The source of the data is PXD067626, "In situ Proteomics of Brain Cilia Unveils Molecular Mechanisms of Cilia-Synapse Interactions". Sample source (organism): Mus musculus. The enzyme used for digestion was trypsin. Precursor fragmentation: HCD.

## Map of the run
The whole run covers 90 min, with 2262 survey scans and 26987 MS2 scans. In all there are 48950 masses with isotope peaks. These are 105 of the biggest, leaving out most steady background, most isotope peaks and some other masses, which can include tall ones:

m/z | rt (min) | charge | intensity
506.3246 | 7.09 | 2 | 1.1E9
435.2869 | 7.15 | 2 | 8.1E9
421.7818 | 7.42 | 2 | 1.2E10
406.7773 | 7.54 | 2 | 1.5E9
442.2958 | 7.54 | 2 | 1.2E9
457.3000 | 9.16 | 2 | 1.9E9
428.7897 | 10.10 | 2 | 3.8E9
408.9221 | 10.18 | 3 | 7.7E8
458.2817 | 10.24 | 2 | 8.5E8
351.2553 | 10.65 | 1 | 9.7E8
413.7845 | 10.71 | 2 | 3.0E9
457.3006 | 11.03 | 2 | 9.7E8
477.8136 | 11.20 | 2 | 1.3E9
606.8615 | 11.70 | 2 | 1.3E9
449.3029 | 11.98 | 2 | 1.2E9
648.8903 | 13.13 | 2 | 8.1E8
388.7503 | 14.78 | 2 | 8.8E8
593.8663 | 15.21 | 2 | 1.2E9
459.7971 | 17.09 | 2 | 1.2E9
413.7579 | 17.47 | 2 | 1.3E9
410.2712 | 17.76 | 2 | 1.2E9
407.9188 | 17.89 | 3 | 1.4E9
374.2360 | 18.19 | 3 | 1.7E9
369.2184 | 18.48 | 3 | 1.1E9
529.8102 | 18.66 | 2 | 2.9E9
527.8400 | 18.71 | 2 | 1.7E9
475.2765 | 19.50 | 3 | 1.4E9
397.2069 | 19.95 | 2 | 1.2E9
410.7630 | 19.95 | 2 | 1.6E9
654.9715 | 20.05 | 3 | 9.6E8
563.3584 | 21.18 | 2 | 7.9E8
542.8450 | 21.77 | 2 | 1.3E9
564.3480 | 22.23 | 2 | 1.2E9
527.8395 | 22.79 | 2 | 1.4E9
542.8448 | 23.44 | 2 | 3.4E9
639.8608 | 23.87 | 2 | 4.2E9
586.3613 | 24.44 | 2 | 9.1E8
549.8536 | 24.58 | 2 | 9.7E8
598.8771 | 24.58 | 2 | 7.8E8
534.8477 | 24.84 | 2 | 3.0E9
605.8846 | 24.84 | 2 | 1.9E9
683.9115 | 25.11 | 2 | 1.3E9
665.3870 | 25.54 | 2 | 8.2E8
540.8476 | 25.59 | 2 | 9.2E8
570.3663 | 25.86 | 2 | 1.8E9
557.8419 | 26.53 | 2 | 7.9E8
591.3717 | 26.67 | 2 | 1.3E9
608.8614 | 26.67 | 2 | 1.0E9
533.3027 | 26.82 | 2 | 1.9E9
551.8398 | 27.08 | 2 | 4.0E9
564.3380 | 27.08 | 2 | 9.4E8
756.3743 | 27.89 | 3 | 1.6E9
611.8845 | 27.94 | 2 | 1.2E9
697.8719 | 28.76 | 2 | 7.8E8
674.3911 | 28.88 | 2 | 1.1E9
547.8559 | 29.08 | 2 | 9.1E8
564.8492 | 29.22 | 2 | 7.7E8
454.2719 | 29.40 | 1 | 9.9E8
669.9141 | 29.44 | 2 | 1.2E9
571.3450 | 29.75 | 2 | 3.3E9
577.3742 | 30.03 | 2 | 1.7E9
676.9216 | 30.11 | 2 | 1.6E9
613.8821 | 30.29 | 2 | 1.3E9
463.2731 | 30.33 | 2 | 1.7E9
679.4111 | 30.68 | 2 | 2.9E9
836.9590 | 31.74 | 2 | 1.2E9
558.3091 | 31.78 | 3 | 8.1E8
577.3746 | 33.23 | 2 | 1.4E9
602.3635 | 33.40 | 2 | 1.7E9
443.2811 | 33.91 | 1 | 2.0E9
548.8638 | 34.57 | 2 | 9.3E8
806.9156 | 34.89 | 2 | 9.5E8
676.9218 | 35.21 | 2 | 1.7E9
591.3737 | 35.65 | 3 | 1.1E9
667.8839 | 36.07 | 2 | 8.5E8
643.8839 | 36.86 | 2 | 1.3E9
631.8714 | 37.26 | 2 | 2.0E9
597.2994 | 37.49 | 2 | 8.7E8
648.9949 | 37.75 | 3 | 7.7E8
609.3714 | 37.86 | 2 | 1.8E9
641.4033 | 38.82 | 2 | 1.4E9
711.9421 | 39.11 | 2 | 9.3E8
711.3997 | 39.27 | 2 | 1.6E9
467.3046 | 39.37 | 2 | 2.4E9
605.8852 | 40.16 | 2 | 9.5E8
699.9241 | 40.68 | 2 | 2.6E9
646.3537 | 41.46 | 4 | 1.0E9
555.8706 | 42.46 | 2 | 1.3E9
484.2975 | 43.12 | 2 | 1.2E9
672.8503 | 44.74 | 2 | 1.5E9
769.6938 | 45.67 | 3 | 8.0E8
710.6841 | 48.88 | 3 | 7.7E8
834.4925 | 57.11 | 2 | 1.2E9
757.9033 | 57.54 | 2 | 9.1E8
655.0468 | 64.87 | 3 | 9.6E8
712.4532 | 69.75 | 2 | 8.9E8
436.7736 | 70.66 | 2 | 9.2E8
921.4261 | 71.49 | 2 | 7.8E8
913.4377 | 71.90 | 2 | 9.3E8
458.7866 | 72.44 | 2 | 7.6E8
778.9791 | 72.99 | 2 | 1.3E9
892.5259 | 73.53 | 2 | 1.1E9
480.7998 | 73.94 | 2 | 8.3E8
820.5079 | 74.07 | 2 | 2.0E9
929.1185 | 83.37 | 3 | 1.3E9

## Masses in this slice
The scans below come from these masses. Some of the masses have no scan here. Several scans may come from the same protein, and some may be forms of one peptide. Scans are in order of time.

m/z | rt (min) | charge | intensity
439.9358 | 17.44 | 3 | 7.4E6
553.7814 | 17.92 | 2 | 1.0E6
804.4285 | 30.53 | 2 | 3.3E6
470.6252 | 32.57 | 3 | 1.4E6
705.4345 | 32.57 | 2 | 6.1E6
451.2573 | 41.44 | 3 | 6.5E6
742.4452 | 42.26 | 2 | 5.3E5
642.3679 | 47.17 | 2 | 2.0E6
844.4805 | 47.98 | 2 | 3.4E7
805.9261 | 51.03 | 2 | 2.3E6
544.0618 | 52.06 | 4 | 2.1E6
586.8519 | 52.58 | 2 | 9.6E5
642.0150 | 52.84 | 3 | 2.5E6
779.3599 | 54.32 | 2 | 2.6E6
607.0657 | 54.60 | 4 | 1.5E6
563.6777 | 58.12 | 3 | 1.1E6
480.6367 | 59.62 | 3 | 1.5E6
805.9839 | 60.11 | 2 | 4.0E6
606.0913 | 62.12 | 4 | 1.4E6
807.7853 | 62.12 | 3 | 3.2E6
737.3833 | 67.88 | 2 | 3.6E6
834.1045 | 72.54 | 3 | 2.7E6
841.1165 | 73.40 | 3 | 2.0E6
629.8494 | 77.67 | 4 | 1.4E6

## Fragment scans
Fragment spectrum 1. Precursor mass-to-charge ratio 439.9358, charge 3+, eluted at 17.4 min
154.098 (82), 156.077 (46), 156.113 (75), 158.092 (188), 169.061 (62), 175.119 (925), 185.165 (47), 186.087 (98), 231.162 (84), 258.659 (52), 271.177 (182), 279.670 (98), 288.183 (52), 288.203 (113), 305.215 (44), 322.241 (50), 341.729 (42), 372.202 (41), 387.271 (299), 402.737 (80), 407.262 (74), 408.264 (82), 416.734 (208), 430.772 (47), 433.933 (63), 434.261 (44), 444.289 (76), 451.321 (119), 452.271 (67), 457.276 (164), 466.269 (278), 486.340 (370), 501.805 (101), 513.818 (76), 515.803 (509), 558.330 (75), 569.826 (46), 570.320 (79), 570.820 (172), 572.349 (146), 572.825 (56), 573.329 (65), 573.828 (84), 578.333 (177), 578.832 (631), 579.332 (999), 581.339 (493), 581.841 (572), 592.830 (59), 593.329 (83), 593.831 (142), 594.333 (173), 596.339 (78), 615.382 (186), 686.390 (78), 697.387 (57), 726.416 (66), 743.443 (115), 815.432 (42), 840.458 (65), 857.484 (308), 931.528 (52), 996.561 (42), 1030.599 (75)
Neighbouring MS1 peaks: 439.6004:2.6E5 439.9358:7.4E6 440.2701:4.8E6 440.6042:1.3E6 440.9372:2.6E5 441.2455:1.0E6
Call: [+304.2071]-RNQEVVLR [99%]
From: Kinesin-like protein KIF21A (Kif21a, Q9QXL2)
Peak identities: y1-NH3 158.092, y1 175.119, b1²⁺ 231.162, y2-NH3 271.177, b2-NH3²⁺ 279.670, b2²⁺ 288.183, y2 288.203, cleaved tag 305.215, y3 387.271, b4²⁺ 416.734, prec-H2O³⁺ 433.933, prec-NH3³⁺ 434.261, b5²⁺ 466.269, y4 486.340, b6²⁺ 515.803, b2-NH3 558.330, b7²⁺ 572.349, y5 615.382, b3-NH3 686.390, y6-NH3 726.416, y6 743.443, b4-NH3 815.432, y7-NH3 840.458, y7 857.484, b5 931.528, b6 1030.599

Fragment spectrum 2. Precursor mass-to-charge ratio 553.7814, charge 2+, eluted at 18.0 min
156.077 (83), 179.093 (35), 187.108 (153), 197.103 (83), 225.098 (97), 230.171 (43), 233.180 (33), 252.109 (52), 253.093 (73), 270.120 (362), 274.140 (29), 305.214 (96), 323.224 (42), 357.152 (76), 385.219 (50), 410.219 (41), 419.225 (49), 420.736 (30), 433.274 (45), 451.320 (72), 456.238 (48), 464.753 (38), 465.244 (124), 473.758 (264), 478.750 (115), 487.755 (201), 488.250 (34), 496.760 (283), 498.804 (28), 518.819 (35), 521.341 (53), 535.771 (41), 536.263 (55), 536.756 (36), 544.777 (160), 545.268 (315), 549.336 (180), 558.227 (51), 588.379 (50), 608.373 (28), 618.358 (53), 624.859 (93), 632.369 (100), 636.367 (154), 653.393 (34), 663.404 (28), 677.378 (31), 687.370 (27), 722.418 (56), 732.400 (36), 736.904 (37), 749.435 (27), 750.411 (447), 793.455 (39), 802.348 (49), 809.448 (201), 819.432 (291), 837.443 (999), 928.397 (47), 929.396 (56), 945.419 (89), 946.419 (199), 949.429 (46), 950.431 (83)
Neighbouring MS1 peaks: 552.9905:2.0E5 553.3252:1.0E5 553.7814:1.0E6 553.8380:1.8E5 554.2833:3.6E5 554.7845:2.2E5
Call: [+304.2071]-PFSNSHN [95%]
From: Creatine kinase B-type (Ckb, Q04447)
Peak identities: int(SH-CO) 197.103, int(SH) 225.098, y2-H2O 252.109, y2-NH3 253.093, y2 270.120, cleaved tag 305.214, y3 357.152, b6-H2O²⁺ 478.750, b6²⁺ 487.755, a2 521.341, prec-H2O²⁺ 544.777, prec-NH3²⁺ 545.268, b2 549.336, y5 558.227, a3 608.373, b3-H2O 618.358, b3 636.367, a4 722.418, b4-H2O 732.400, b4 750.411, a5 809.448, b5-H2O 819.432, b5 837.443

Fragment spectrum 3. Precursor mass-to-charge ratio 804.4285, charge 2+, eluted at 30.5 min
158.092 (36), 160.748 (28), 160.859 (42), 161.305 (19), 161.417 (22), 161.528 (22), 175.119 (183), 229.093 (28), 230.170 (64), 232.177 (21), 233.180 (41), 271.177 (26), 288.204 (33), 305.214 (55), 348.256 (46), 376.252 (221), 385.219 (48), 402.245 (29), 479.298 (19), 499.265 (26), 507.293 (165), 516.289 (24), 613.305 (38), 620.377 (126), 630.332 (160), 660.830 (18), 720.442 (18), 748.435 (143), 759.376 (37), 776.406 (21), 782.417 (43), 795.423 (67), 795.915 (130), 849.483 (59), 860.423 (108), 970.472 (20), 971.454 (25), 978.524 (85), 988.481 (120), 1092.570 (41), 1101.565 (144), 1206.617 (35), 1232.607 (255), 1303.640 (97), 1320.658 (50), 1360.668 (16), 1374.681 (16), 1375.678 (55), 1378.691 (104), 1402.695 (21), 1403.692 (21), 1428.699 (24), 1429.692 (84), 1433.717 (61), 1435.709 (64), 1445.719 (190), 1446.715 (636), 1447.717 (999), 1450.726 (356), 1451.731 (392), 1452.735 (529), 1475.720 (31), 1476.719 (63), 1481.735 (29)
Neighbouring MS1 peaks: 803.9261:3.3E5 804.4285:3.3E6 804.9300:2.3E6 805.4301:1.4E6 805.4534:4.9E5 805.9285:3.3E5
Call: [+304.2071]-AMLQTENNNLR [99%]
From: Kinesin-like protein KIF21A (Kif21a, Q9QXL2)
Peak identities: y1-NH3 158.092, y1 175.119, y2-NH3 271.177, y2 288.204, cleaved tag 305.214, a1 348.256, b1 376.252, y3-NH3 385.219, y3 402.245, a2 479.298, y4-NH3 499.265, b2 507.293, y4 516.289, y5-NH3 613.305, b3 620.377, y5 630.332, a4 720.442, b4 748.435, y6 759.376, prec-H2O²⁺ 795.423, prec-NH3²⁺ 795.915, b5 849.483, y7 860.423, y8-H2O 970.472, y8-NH3 971.454, b6 978.524, y8 988.481, b7 1092.570, y9 1101.565, b8 1206.617, y10 1232.607, b9 1320.658

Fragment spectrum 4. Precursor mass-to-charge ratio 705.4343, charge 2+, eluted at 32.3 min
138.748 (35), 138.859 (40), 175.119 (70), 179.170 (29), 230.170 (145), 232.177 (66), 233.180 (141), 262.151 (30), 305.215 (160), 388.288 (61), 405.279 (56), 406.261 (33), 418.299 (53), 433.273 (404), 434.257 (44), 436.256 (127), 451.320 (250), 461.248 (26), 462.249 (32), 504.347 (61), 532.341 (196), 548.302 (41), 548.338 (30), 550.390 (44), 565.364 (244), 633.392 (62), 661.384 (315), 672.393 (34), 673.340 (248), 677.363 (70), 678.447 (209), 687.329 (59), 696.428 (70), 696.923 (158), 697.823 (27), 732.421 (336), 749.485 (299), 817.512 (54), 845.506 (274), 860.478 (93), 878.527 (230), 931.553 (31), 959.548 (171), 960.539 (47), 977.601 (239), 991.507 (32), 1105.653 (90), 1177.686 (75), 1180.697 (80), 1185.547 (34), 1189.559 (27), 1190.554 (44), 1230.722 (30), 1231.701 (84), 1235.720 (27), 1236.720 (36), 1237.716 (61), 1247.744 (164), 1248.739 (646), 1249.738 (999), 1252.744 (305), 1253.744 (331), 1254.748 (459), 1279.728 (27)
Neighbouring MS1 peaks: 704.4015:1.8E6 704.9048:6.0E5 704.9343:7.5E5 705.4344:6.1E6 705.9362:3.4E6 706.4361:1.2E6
Call: [+304.2071]-QVEALNK[+304.2071] [95%]
From: Phosphatidylinositol 4,5-bisphosphate 3-kinase catalytic subunit beta isoform (Pik3cb, Q8BTI9)
Peak identities: cleaved tag 305.215, a1 405.279, b1 433.273, y1 451.320, a2 504.347, b2 532.341, y2-NH3 548.338, y2 565.364, a3 633.392, b3 661.384, y3 678.447, prec-H2O²⁺ 696.428, prec-NH3²⁺ 696.923, b4 732.421, y4 749.485, a5 817.512, b5 845.506, y5 878.527, a6 931.553, b6 959.548, y6 977.601

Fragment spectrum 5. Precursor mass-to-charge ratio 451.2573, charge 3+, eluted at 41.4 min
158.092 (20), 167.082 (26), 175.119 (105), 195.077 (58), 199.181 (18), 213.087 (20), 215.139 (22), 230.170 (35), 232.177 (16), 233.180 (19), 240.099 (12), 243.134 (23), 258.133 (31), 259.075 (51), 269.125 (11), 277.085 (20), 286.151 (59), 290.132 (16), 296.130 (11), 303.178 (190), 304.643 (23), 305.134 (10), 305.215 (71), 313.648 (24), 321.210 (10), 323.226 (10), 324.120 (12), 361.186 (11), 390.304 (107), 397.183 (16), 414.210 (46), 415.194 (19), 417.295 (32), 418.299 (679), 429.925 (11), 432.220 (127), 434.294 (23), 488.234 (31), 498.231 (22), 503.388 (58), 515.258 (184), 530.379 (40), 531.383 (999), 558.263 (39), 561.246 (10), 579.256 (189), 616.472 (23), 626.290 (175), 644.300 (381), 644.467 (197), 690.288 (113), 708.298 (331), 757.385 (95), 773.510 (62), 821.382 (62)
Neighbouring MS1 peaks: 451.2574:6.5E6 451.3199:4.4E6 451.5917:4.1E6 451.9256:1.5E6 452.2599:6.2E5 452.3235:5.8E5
Call: [+304.2071]-LLIEM[+15.9949]EQR [99%]
From: Creatine kinase B-type (Ckb, Q04447)
Peak identities: y1-NH3 158.092, y1 175.119, int(IE-CO) 215.139, int(IE) 243.134, y4-CH4SO²⁺ 258.133, int(EM[+15.9949]-H2O) 259.075, int(EM[+15.9949]) 277.085, y2-NH3 286.151, y4²⁺ 290.132, y2 303.178, cleaved tag 305.215, a1 390.304, y3-H2O 414.210, y3-NH3 415.194, b1 418.299, prec-CH4SO³⁺ 429.925, y3 432.220, a2 503.388, y4-CH4SO 515.258, b2 531.383, y4-H2O 561.246, y4 579.256, a3 616.472, y5-CH4SO 644.300, b3 644.467, y5-H2O 690.288, y5 708.298, y6-CH4SO 757.385, b4 773.510, y6 821.382

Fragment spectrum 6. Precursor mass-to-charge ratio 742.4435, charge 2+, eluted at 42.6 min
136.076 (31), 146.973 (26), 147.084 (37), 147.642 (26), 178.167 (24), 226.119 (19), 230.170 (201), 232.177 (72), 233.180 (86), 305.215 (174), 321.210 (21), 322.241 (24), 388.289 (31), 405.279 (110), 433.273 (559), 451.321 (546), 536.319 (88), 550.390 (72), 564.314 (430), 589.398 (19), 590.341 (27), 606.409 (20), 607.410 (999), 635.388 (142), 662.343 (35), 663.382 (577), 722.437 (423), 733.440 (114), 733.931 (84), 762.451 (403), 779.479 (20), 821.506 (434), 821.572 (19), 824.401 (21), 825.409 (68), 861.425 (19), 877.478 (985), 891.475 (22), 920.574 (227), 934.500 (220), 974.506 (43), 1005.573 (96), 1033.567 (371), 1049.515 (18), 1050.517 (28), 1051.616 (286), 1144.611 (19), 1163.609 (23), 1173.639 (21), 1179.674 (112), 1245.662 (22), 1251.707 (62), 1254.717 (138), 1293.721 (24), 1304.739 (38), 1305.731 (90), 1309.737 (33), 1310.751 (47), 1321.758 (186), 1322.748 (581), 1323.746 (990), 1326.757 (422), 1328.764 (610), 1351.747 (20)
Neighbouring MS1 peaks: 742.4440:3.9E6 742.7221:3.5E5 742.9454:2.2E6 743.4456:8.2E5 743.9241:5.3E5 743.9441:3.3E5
Call: [+304.2071]-QMVVDGVK[+304.2071] [99%]
From: Creatine kinase B-type (Ckb, Q04447)
Peak identities: cleaved tag 305.215, a1 405.279, b1 433.273, y1 451.321, a2 536.319, y2 550.390, b2 564.314, y3-H2O 589.398, y3 607.410, a3 635.388, b3 663.382, y4 722.437, prec-H2O²⁺ 733.440, prec-NH3²⁺ 733.931, b4 762.451, y5 821.506, b5 877.478, y6 920.574, b6 934.500, a7 1005.573, b7 1033.567, y7 1051.616

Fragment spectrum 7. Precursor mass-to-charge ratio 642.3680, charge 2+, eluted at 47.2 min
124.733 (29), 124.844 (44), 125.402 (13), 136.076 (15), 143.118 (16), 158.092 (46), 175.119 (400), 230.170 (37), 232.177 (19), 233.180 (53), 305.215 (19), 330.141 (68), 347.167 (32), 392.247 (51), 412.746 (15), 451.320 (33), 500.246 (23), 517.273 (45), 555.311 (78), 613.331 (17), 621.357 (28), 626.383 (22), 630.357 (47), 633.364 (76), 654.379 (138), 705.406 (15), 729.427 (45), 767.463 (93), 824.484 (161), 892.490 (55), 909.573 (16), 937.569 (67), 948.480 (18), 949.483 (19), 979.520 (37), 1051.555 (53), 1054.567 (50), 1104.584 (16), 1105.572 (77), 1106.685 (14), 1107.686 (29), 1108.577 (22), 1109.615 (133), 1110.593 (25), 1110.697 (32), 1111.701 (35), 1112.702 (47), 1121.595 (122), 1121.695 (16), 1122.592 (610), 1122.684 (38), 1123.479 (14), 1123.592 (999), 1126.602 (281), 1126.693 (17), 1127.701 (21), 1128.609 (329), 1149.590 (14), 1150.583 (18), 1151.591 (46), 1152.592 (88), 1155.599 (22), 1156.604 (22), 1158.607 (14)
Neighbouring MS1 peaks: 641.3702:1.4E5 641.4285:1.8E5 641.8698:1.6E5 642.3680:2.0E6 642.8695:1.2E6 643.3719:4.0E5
Call: [+304.2071]-SYVLGIGDR [99%]
From: Phosphatidylinositol 4,5-bisphosphate 3-kinase catalytic subunit beta isoform (Pik3cb, Q8BTI9)
Peak identities: immonium Y 136.076, y1-NH3 158.092, y1 175.119, cleaved tag 305.215, y3-NH3 330.141, y3 347.167, b1 392.247, y5-NH3 500.246, y5 517.273, b2 555.311, y6-NH3 613.331, a3 626.383, y6 630.357, prec-H2O²⁺ 633.364, b3 654.379, y7 729.427, b4 767.463, b5 824.484, y8 892.490, a6 909.573, b6 937.569, b8 1109.615

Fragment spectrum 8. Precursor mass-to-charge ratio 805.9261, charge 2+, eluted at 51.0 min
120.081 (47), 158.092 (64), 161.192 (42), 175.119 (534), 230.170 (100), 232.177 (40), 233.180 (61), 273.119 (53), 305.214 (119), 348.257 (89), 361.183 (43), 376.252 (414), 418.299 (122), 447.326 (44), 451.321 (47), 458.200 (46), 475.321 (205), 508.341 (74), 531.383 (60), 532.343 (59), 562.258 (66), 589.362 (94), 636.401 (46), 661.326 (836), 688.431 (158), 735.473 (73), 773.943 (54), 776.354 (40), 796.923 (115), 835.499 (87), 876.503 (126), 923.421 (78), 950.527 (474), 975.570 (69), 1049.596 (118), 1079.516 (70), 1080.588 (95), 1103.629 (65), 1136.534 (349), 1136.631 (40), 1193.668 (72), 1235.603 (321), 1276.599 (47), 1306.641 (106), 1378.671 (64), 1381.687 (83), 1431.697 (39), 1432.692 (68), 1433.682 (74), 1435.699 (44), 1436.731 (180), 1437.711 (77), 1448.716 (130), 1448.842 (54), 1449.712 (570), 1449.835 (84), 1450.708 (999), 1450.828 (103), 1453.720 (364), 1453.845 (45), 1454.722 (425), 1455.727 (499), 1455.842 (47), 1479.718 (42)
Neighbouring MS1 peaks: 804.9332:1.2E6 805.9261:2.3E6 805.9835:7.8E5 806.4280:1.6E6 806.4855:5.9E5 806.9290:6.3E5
Call: [+304.2071]-AVGGVFDVSNADR [99%]
From: Creatine kinase B-type (Ckb, Q04447)
Peak identities: immonium F 120.081, y1-NH3 158.092, y1 175.119, y2-NH3 273.119, cleaved tag 305.214, a1 348.257, y3 361.183, b1 376.252, a2 447.326, y4-NH3 458.200, b2 475.321, b3 532.343, y5 562.258, b4 589.362, y6 661.326, b5 688.431, y7 776.354, prec-H2O²⁺ 796.923, b6 835.499, y8 923.421, b7 950.527, b8 1049.596, y10 1079.516, y11 1136.534, b9 1136.631, y12 1235.603, b12 1436.731

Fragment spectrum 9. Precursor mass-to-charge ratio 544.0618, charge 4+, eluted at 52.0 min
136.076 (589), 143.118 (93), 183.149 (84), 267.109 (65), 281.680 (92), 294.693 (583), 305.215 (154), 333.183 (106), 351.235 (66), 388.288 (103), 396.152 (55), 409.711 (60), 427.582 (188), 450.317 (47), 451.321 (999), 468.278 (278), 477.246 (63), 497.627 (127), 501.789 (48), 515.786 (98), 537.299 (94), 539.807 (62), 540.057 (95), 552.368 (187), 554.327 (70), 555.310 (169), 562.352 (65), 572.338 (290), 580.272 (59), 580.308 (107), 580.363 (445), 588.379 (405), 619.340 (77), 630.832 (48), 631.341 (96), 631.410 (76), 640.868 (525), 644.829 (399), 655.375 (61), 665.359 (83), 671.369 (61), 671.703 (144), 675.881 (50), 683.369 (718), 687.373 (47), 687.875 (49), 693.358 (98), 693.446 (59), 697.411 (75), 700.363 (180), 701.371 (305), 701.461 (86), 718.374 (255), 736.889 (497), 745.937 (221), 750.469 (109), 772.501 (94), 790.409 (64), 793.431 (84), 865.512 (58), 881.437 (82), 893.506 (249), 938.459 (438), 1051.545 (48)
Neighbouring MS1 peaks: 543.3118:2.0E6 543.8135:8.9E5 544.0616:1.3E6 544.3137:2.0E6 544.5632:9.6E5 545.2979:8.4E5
Call: [+304.2071]-YSQPLHEEIALHK[+304.2071] [99%]
From: Mitogen-activated protein kinase kinase kinase 5 (Map3k5, O35099) (or a close relative)
Peak identities: immonium Y 136.076, int(HE) 267.109, y2²⁺ 294.693, cleaved tag 305.215, y3²⁺ 351.235, int(HEE) 396.152, y8³⁺ 427.582, y1 451.321, b1 468.278, int(PLHE) 477.246, y10³⁺ 497.627, b6²⁺ 515.786, b2-H2O 537.299, prec-NH3⁴⁺ 539.807, prec-NH3⁴⁺ iso1 540.057, b2 555.310, y7²⁺ 572.338, b7²⁺ 580.308, y2 588.379, y8²⁺ 640.868, b8²⁺ 644.829, a3 655.375, b3-H2O 665.359, b3 683.369, y9²⁺ 697.411, b9²⁺ 701.371, y3 701.461, b10²⁺ 736.889, y10²⁺ 745.937, y4 772.501, b11²⁺ 793.431, a5 865.512, b5 893.506

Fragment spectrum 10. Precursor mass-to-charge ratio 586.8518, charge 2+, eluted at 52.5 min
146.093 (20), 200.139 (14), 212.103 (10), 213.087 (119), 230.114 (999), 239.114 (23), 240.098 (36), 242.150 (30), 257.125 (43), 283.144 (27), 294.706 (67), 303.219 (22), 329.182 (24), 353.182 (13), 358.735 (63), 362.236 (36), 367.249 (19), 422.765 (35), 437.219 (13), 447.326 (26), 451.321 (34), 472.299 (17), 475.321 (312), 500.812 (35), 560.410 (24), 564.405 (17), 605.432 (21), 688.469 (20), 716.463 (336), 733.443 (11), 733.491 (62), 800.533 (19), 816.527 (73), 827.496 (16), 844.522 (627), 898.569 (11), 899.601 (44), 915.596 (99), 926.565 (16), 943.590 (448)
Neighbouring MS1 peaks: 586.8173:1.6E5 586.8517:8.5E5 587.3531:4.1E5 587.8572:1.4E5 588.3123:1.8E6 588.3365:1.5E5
Call: [+304.2071]-GLLQQVPN [99%]
From: Kinesin-like protein KIF21A (Kif21a, Q9QXL2)
Peak identities: y2-H2O 212.103, y2-NH3 213.087, y2 230.114, int(LQ) 242.150, int(QQ) 257.125, y3 329.182, b1 362.236, a2 447.326, b2 475.321, a3 560.410, a4 688.469, b4 716.463, a5 816.527, b5-NH3 827.496, b5 844.522, a6 915.596, b6-NH3 926.565, b6 943.590

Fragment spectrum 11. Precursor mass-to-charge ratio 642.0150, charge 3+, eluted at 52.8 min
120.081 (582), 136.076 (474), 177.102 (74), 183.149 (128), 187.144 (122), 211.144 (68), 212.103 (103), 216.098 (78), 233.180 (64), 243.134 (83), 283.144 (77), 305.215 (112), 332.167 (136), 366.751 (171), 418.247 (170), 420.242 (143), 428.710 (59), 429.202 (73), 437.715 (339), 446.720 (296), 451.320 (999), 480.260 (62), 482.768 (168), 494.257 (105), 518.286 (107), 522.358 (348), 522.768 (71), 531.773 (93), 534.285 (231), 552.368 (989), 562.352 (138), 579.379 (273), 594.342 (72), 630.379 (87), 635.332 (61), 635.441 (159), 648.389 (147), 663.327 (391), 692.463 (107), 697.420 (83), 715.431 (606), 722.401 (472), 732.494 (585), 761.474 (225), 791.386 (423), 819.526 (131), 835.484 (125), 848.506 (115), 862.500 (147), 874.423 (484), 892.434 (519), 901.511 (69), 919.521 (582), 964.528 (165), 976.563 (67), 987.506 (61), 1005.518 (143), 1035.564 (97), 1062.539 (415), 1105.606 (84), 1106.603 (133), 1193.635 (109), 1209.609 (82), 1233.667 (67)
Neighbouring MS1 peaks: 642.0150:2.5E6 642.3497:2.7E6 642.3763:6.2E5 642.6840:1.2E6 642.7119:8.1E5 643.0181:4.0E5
Call: [+304.2071]-DNEQTIGFYTK[+304.2071] [99%]
From: Mitogen-activated protein kinase kinase kinase 5 (Map3k5, O35099)
Peak identities: immonium F 120.081, immonium Y 136.076, cleaved tag 305.215, b1 420.242, y1 451.320, b2 534.285, y2 552.368, a3 635.332, b3 663.327, y3-H2O 697.420, y3 715.431, b4 791.386, y4 862.500, b5-H2O 874.423, b5 892.434, y5-H2O 901.511, y5 919.521, b6-H2O 987.506, b6 1005.518, b7 1062.539, b8 1209.609

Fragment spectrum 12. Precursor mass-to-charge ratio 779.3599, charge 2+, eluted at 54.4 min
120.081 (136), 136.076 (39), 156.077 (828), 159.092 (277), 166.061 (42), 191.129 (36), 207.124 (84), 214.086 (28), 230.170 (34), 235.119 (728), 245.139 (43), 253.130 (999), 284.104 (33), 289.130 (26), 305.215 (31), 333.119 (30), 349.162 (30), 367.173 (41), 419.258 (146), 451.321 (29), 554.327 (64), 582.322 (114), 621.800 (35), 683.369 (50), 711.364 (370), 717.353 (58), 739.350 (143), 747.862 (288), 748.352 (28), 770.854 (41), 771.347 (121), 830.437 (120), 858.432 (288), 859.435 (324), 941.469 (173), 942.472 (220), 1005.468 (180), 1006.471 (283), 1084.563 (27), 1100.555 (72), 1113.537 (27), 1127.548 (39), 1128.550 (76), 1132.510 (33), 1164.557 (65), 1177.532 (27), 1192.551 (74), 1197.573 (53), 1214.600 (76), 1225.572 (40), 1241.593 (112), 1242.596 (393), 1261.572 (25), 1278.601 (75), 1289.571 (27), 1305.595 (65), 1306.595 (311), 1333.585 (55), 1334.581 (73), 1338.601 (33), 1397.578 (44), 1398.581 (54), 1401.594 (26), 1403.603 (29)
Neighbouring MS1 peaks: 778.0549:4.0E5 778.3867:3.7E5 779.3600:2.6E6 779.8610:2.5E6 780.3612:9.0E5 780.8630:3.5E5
Call: [+304.2071]-NYEFM[+15.9949]WNPH [99%]
From: Creatine kinase B-type (Ckb, Q04447)
Peak identities: immonium F 120.081, immonium Y 136.076, y1 156.077, immonium W 159.092, y2-H2O 235.119, y2 253.130, cleaved tag 305.215, y3-H2O 349.162, y3 367.173, b1 419.258, a2 554.327, b2 582.322, a3 683.369, b3 711.364, prec-NH3²⁺ 770.854, a4 830.437, b4 858.432, b5-CH4SO 941.469, b5 1005.468, b6-CH4SO 1127.548, b7-CH4SO 1241.593, b7 1305.595

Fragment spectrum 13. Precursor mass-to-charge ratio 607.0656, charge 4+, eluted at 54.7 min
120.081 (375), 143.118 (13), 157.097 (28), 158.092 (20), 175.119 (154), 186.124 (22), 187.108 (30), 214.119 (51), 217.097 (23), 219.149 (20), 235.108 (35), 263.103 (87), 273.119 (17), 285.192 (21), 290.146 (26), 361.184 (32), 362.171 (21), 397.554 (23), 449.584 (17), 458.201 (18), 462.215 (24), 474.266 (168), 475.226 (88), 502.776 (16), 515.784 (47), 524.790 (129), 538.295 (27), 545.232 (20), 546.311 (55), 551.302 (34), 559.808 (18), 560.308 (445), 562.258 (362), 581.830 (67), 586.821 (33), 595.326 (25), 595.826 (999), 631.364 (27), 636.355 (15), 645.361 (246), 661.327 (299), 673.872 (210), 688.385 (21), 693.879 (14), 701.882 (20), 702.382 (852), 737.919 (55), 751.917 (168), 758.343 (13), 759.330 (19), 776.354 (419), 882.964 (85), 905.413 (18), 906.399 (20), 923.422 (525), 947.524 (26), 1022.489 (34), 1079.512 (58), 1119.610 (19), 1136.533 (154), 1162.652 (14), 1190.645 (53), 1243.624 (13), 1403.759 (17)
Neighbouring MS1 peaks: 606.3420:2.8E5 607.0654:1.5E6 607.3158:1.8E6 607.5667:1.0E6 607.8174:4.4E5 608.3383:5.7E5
Against scan 8, the neutral mass is about 814.40 Da heavier. The peaks in common include that scan's y1, y3, y5, y6, y7, y8, y10 and y11. Shifted by that mass: scan 8's b1 to 1190.645 (b10 here), b4 to 1403.759 (b13 here).
Call: [+304.2071]-RGTGGVDTAAVGGVFDVSNADR [99%]
From: Creatine kinase B-type (Ckb, Q04447)
Peak identities: immonium F 120.081, int(GV) 157.097, y1-NH3 158.092, y1 175.119, int(VS) 187.108, int(GGV) 214.119, int(FD-CO) 235.108, int(FD) 263.103, y2-NH3 273.119, y2 290.146, y3 361.184, int(VFD) 362.171, y4-NH3 458.201, y8²⁺ 462.215, b7²⁺ 474.266, y4 475.226, b8-H2O²⁺ 515.784, b8²⁺ 524.790, y5-NH3 545.232, b9-H2O²⁺ 551.302, b9²⁺ 560.308, y5 562.258, b10-H2O²⁺ 586.821, b10²⁺ 595.826, b11-H2O²⁺ 636.355, b11²⁺ 645.361, y6 661.327, b12²⁺ 673.872, b13²⁺ 702.382, b14²⁺ 751.917, y7-H2O 758.343, y7-NH3 759.330, y7 776.354, b16²⁺ 882.964, y8-H2O 905.413, y8-NH3 906.399, y8 923.422, b7 947.524, y9 1022.489, y10 1079.512, b9 1119.610, y11 1136.533, a10 1162.652, b10 1190.645, b13 1403.759

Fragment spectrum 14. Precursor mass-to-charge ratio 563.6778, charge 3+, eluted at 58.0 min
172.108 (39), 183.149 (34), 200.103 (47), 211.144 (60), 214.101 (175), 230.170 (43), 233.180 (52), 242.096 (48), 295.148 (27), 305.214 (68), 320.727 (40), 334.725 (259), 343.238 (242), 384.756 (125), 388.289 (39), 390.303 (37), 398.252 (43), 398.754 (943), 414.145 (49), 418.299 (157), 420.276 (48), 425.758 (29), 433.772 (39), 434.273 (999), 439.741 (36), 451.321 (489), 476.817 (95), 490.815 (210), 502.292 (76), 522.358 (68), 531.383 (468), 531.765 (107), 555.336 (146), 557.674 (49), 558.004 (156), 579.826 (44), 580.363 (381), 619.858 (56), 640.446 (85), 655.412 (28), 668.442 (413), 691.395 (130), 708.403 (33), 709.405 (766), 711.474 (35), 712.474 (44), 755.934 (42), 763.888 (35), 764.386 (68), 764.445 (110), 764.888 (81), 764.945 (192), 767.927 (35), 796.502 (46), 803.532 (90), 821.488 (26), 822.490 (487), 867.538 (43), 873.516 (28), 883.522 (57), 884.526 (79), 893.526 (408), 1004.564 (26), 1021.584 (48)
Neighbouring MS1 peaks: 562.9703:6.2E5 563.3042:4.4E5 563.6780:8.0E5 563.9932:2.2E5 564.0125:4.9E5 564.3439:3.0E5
Call: [+304.2071]-LLHQAIEEK[+304.2071] [99%]
From: Mitogen-activated protein kinase kinase kinase 5 (Map3k5, O35099)
Peak identities: int(QA-CO) 172.108, int(QA) 200.103, cleaved tag 305.214, b3²⁺ 334.725, a1 390.303, b4²⁺ 398.754, b1 418.299, b5-NH3²⁺ 425.758, b5²⁺ 434.273, y1 451.321, b6²⁺ 490.815, y6-H2O²⁺ 502.292, b2 531.383, b7²⁺ 555.336, prec-H2O³⁺ 557.674, prec-NH3³⁺ 558.004, y7²⁺ 579.826, y2 580.363, b8²⁺ 619.858, a3 640.446, b3 668.442, y3-H2O 691.395, y3 709.405, b4 796.502, y4 822.490, b5 867.538, y5 893.526, y6-NH3 1004.564, y6 1021.584

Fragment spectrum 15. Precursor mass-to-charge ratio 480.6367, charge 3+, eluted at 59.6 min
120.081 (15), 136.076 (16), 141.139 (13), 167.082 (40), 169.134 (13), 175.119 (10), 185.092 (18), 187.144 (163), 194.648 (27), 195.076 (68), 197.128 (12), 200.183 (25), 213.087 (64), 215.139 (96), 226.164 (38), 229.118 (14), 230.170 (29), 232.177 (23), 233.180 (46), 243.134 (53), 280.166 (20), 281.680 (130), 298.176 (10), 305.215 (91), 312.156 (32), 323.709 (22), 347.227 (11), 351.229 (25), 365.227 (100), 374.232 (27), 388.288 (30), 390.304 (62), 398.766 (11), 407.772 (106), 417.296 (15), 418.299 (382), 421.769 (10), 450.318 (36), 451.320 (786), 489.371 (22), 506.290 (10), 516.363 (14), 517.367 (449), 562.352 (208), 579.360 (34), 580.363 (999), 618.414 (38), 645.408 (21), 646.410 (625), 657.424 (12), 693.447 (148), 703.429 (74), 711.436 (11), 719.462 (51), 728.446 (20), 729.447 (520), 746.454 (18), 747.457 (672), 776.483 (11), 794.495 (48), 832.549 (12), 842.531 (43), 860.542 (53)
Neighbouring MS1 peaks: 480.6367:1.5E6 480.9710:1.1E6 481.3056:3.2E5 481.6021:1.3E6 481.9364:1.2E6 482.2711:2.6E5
Call: [+304.2071]-LVETLEK[+304.2071] [99%]
From: Mitogen-activated protein kinase kinase kinase 5 (Map3k5, O35099)
Peak identities: int(TL-CO) 187.144, int(TL-H2O) 197.128, int(TL) 215.139, y1²⁺ 226.164, int(VE) 229.118, int(LE) 243.134, y2-H2O²⁺ 281.680, cleaved tag 305.215, y3²⁺ 347.227, a1 390.304, b1 418.299, y1 451.320, a2 489.371, b2 517.367, y2-H2O 562.352, y2 580.363, a3 618.414, b3 646.410, y3 693.447, a4 719.462, b4-H2O 729.447, b4 747.457, y4-H2O 776.483, y4 794.495, a5 832.549, b5-H2O 842.531, b5 860.542

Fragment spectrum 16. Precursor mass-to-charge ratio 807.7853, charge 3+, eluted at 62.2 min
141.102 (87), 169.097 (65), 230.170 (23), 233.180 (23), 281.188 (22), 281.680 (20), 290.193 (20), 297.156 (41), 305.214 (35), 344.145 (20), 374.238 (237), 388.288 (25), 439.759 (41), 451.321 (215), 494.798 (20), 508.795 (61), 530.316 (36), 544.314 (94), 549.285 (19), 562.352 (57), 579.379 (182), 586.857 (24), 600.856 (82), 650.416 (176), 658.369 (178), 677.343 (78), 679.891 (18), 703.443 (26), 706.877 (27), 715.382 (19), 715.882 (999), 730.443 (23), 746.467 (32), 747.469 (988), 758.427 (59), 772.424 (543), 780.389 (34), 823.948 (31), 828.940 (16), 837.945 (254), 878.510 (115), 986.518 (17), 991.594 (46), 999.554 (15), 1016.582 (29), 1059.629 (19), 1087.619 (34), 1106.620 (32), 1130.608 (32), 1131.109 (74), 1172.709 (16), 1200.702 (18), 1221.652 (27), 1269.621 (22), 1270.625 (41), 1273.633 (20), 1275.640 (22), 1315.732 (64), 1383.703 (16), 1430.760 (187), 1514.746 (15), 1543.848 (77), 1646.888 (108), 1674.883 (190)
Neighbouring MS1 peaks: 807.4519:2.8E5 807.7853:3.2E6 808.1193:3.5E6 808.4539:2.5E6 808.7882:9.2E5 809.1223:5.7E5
Call: [+304.2071]-RLEQGQAIDDLMPAQK[+304.2071] [99%]
From: Creatine kinase B-type (Ckb, Q04447)
Peak identities: int(PA-CO) 141.102, int(PA) 169.097, y2-NH3²⁺ 281.680, y2²⁺ 290.193, int(PAQ) 297.156, cleaved tag 305.214, int(IDD) 344.145, y4²⁺ 374.238, y5²⁺ 439.759, y1 451.321, b6²⁺ 508.795, b7²⁺ 544.314, y2-NH3 562.352, y2 579.379, b8²⁺ 600.856, y3 650.416, b9²⁺ 658.369, b3 703.443, b10-H2O²⁺ 706.877, b10²⁺ 715.882, y4-NH3 730.443, y4 747.469, b11²⁺ 772.424, b12-H2O²⁺ 828.940, b12²⁺ 837.945, y5 878.510, y6 991.594, b6-NH3 999.554, b6 1016.582, a7 1059.629, b7 1087.619, y7 1106.620, a8 1172.709, b8 1200.702, y8 1221.652, b9 1315.732, b10 1430.760, b11 1543.848, a12 1646.888, b12 1674.883

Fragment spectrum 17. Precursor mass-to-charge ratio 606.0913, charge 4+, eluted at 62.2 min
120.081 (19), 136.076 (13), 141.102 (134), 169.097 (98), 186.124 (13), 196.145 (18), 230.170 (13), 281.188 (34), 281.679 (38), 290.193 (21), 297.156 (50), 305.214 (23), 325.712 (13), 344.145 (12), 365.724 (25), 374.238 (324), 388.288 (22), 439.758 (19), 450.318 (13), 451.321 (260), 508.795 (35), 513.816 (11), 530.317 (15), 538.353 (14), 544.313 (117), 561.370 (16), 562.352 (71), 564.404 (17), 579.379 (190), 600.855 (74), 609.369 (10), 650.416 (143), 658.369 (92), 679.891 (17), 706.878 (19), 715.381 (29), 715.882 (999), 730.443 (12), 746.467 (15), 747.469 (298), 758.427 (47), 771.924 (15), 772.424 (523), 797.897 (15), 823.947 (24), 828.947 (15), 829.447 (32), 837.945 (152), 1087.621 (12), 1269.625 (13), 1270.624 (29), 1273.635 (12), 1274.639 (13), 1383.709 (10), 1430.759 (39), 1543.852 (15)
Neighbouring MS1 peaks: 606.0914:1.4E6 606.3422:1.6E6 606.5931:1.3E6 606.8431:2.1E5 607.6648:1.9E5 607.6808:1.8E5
The same neutral mass as scan 16, at another charge and at about the same time. Recurring here: that scan's b12²⁺, y1, y2, y2²⁺, y3, y4, y4²⁺ and y5²⁺.
Call: [+304.2071]-RLEQGQAIDDLMPAQK[+304.2071] [99%]
From: Creatine kinase B-type (Ckb, Q04447)
Peak identities: int(PA-CO) 141.102, int(PA) 169.097, y2-NH3²⁺ 281.679, y2²⁺ 290.193, int(PAQ) 297.156, cleaved tag 305.214, y3²⁺ 325.712, int(IDD) 344.145, y4-NH3²⁺ 365.724, y4²⁺ 374.238, y5²⁺ 439.758, y1 451.321, b6²⁺ 508.795, b7²⁺ 544.313, y2-H2O 561.370, y2-NH3 562.352, y2 579.379, b8²⁺ 600.855, y3 650.416, b9²⁺ 658.369, b10-H2O²⁺ 706.878, b10²⁺ 715.882, y4-NH3 730.443, y4 747.469, b11²⁺ 772.424, b12-H2O²⁺ 828.947, b12²⁺ 837.945, b7 1087.621, b10 1430.759, b11 1543.852

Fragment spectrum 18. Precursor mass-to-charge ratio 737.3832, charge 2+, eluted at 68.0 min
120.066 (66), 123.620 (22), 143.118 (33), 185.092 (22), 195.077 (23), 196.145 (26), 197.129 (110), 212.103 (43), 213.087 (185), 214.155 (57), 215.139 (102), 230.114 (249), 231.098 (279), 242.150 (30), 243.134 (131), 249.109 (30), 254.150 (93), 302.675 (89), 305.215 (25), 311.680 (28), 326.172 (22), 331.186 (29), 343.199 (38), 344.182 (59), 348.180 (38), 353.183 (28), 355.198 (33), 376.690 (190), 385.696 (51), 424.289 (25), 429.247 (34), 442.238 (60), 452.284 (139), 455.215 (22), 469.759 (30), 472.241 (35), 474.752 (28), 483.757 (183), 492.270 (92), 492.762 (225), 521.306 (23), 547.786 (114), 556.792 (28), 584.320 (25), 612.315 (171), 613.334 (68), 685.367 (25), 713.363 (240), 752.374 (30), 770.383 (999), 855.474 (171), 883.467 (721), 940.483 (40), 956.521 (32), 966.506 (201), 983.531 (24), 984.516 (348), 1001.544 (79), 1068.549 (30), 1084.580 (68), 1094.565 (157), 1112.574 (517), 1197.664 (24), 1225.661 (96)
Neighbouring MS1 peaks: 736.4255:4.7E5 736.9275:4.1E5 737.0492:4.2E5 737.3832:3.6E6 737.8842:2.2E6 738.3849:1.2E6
Call: [+304.2071]-FC[+57.0215]TGLTQIET [99%]
From: Creatine kinase B-type (Ckb, Q04447)
Peak identities: y1 120.066, int(LT-H2O) 197.129, int(TQ-H2O) 212.103, int(QI-CO) 214.155, int(LT) 215.139, int(TQ) 230.114, y2-H2O 231.098, int(QI) 242.150, int(IE) 243.134, y2 249.109, cleaved tag 305.215, int(LTQ) 343.199, y3-H2O 344.182, a1 424.289, b1 452.284, y4-H2O 472.241, a2 584.320, b2 612.315, a3 685.367, b3 713.363, b4-H2O 752.374, b4 770.383, a5 855.474, b5 883.467, a6 956.521, b6-H2O 966.506, b6 984.516, a7 1084.580, b7-H2O 1094.565, b7 1112.574, a8 1197.664, b8 1225.661

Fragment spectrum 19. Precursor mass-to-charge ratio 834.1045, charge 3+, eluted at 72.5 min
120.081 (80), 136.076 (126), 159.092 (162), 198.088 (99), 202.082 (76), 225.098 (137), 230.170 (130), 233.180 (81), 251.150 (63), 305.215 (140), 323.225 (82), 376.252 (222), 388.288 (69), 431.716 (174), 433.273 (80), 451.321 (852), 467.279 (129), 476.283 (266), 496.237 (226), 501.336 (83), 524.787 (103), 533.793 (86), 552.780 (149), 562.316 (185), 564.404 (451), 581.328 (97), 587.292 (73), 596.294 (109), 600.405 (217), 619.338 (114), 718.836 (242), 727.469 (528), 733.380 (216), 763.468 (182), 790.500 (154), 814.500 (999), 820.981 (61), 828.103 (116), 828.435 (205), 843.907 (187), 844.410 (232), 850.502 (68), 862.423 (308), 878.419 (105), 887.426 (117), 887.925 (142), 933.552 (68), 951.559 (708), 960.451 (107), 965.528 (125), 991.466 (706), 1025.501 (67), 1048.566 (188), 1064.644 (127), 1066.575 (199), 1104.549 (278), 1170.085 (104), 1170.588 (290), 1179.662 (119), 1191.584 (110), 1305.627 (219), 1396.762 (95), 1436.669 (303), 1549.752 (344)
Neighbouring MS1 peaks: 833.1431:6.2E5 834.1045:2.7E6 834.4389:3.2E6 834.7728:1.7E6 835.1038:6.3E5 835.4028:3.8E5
Call: [+304.2071]-AGEGNEEISNMIHSYIK[+304.2071] [99%]
From: Kinesin-like protein KIF21A (Kif21a, Q9QXL2)
Peak identities: immonium Y 136.076, int(SN) 202.082, int(HS) 225.098, int(IH) 251.150, cleaved tag 305.215, b1 376.252, b2 433.273, y1 451.321, y5-H2O²⁺ 467.279, y5²⁺ 476.283, int(NMIH) 496.237, b3 562.316, y2 564.404, b4 619.338, y3 727.469, b5 733.380, y4 814.500, prec-H2O³⁺ 828.103, prec-NH3³⁺ 828.435, b13²⁺ 843.907, b6-H2O 844.410, b6 862.423, b14-H2O²⁺ 878.419, b14²⁺ 887.426, b14²⁺ iso1 887.925, y5-H2O 933.552, y5 951.559, b15-NH3²⁺ 960.451, b7 991.466, b16²⁺ 1025.501, y6 1064.644, b8 1104.549, b9 1191.584, b10 1305.627, y9 1396.762, b11 1436.669, b12 1549.752

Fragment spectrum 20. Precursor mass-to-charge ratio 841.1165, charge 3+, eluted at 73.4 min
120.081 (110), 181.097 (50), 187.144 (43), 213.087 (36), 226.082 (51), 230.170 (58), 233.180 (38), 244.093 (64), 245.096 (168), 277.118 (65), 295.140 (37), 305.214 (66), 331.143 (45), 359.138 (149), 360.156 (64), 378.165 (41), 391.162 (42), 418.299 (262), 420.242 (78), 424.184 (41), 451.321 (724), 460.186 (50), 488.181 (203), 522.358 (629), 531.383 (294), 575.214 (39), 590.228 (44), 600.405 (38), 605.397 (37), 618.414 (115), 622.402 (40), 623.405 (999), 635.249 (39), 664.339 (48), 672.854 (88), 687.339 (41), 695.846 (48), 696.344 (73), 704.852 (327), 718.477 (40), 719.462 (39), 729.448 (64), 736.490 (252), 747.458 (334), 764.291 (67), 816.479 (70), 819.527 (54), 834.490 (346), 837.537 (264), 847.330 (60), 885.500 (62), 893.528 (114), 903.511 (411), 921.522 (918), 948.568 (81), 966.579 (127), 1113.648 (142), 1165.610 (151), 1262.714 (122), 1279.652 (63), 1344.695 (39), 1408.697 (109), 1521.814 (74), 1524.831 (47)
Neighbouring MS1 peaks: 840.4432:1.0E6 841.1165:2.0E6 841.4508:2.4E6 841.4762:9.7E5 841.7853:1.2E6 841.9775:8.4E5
Call: [+304.2071]-LISESSPM[+15.9949]NEFETLTAK[+304.2071] [99%]
From: Kinesin-like protein KIF21A (Kif21a, Q9QXL2)
Peak identities: immonium F 120.081, int(NE-H2O) 226.082, int(NE) 244.093, int(PM[+15.9949]) 245.096, int(EF) 277.118, cleaved tag 305.214, int(PM[+15.9949]N) 359.138, int(FET-H2O) 360.156, int(FET) 378.165, int(NEF) 391.162, b1 418.299, y1 451.321, int(PM[+15.9949]NE) 488.181, y2 522.358, b2 531.383, b3-H2O 600.405, y3-H2O 605.397, b3 618.414, y3 623.405, int(PM[+15.9949]NEF) 635.249, y4-H2O 718.477, y4-NH3 719.462, b4-H2O 729.448, y4 736.490, b4 747.458, int(PM[+15.9949]NEFE) 764.291, b5-H2O 816.479, y5-H2O 819.527, b5 834.490, y5 837.537, a6 893.528, b6-H2O 903.511, b6 921.522, y6-H2O 948.568, y6 966.579, y7 1113.648, b8 1165.610, b9 1279.652, b10-CH4SO 1344.695, b10 1408.697

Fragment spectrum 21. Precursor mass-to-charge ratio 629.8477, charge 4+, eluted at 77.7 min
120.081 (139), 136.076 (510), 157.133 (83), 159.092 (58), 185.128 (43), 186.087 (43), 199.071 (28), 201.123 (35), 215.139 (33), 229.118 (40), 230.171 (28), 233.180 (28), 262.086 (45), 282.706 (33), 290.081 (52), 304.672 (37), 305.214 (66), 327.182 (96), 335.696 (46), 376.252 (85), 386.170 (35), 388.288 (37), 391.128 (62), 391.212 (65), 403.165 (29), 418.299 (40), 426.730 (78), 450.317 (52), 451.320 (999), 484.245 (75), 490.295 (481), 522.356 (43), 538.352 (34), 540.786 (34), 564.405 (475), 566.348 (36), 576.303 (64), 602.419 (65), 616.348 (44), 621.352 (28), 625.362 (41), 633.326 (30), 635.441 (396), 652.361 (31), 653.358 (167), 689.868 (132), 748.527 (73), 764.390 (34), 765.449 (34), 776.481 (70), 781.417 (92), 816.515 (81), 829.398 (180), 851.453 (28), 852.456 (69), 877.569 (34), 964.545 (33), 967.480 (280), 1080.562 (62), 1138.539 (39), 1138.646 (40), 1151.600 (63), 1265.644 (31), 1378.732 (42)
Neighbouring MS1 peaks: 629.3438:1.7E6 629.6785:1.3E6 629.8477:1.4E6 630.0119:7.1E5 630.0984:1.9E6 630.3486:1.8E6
Call: [+304.2071]-ANYQADLANITC[+57.0215]EIAIK[+304.2071] [99%]
From: Kinesin-like protein KIF21A (Kif21a, Q9QXL2)
Peak identities: immonium Y 136.076, int(LA-CO) 157.133, int(LA) 185.128, int(AN) 186.087, int(DL-CO) 201.123, int(IT) 215.139, int(DL) 229.118, int(TC[+57.0215]) 262.086, y2²⁺ 282.706, int(C[+57.0215]E) 290.081, cleaved tag 305.214, b1 376.252, int(TC[+57.0215]E) 391.128, int(C[+57.0215]EI) 403.165, y1 451.320, b2 490.295, y2 564.405, a3 625.362, y3 635.441, b3 653.358, y4 748.527, b4-NH3 764.390, b4 781.417, b5 852.456, y5 877.569, b6 967.480, b7 1080.562, y7 1138.646, b8 1151.600, b9 1265.644, b10 1378.732

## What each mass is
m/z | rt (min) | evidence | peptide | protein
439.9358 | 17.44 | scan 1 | [+304.2071]-RNQEVVLR | Kif21a
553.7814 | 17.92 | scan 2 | [+304.2071]-PFSNSHN | Ckb
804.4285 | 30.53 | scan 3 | [+304.2071]-AMLQTENNNLR | Kif21a
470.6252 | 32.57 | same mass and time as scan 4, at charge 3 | [+304.2071]-QVEALNK[+304.2071] | Pik3cb
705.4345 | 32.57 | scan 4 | [+304.2071]-QVEALNK[+304.2071] | Pik3cb
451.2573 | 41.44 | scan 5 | [+304.2071]-LLIEM[+15.9949]EQR | Ckb
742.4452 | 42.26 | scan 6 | [+304.2071]-QMVVDGVK[+304.2071] | Ckb
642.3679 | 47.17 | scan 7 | [+304.2071]-SYVLGIGDR | Pik3cb
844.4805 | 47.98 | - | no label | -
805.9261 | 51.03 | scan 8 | [+304.2071]-AVGGVFDVSNADR | Ckb
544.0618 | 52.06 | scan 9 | [+304.2071]-YSQPLHEEIALHK[+304.2071] | Map3k5 (or a close relative)
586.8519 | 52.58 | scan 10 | [+304.2071]-GLLQQVPN | Kif21a
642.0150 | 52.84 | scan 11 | [+304.2071]-DNEQTIGFYTK[+304.2071] | Map3k5
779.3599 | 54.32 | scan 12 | [+304.2071]-NYEFM[+15.9949]WNPH | Ckb
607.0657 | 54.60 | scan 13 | [+304.2071]-RGTGGVDTAAVGGVFDVSNADR | Ckb
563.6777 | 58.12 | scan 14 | [+304.2071]-LLHQAIEEK[+304.2071] | Map3k5
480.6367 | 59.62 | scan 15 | [+304.2071]-LVETLEK[+304.2071] | Map3k5
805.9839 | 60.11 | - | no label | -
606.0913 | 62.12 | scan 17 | [+304.2071]-RLEQGQAIDDLMPAQK[+304.2071] | Ckb
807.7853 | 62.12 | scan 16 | [+304.2071]-RLEQGQAIDDLMPAQK[+304.2071] | Ckb
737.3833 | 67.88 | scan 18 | [+304.2071]-FC[+57.0215]TGLTQIET | Ckb
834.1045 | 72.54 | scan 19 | [+304.2071]-AGEGNEEISNMIHSYIK[+304.2071] | Kif21a
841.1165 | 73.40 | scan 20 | [+304.2071]-LISESSPM[+15.9949]NEFETLTAK[+304.2071] | Kif21a
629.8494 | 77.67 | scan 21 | [+304.2071]-ANYQADLANITC[+57.0215]EIAIK[+304.2071] | Kif21a

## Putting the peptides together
- Scans 1, 3, 10, 19, 20 and 21: 6 peptides of Kinesin-like protein KIF21A (Kif21a, Q9QXL2). These scans cover residues 253-269, 426-436, 468-484, 643-659, 819-826 and 1572-1579 of its 1672 residues.
- Scans 2, 5, 6, 8, 12, 13, 16, 17 and 18: 8 peptides of Creatine kinase B-type (Ckb, Q04447). These scans cover residues 2-8, 253-262, 268-276, 320-341 and 351-381 of its 381 residues.
- Scans 4 and 7: 2 peptides of Phosphatidylinositol 4,5-bisphosphate 3-kinase catalytic subunit beta isoform (Pik3cb, Q8BTI9). These scans cover residues 706-712 and 906-914 of its 1064 residues.
- Scans 9, 11, 14 and 15: 4 peptides of Mitogen-activated protein kinase kinase kinase 5 (Map3k5, O35099). These scans cover residues 340-346, 725-737, 782-792 and 1276-1284 of its 1380 residues. 1 of the peptides could also come from a close relative.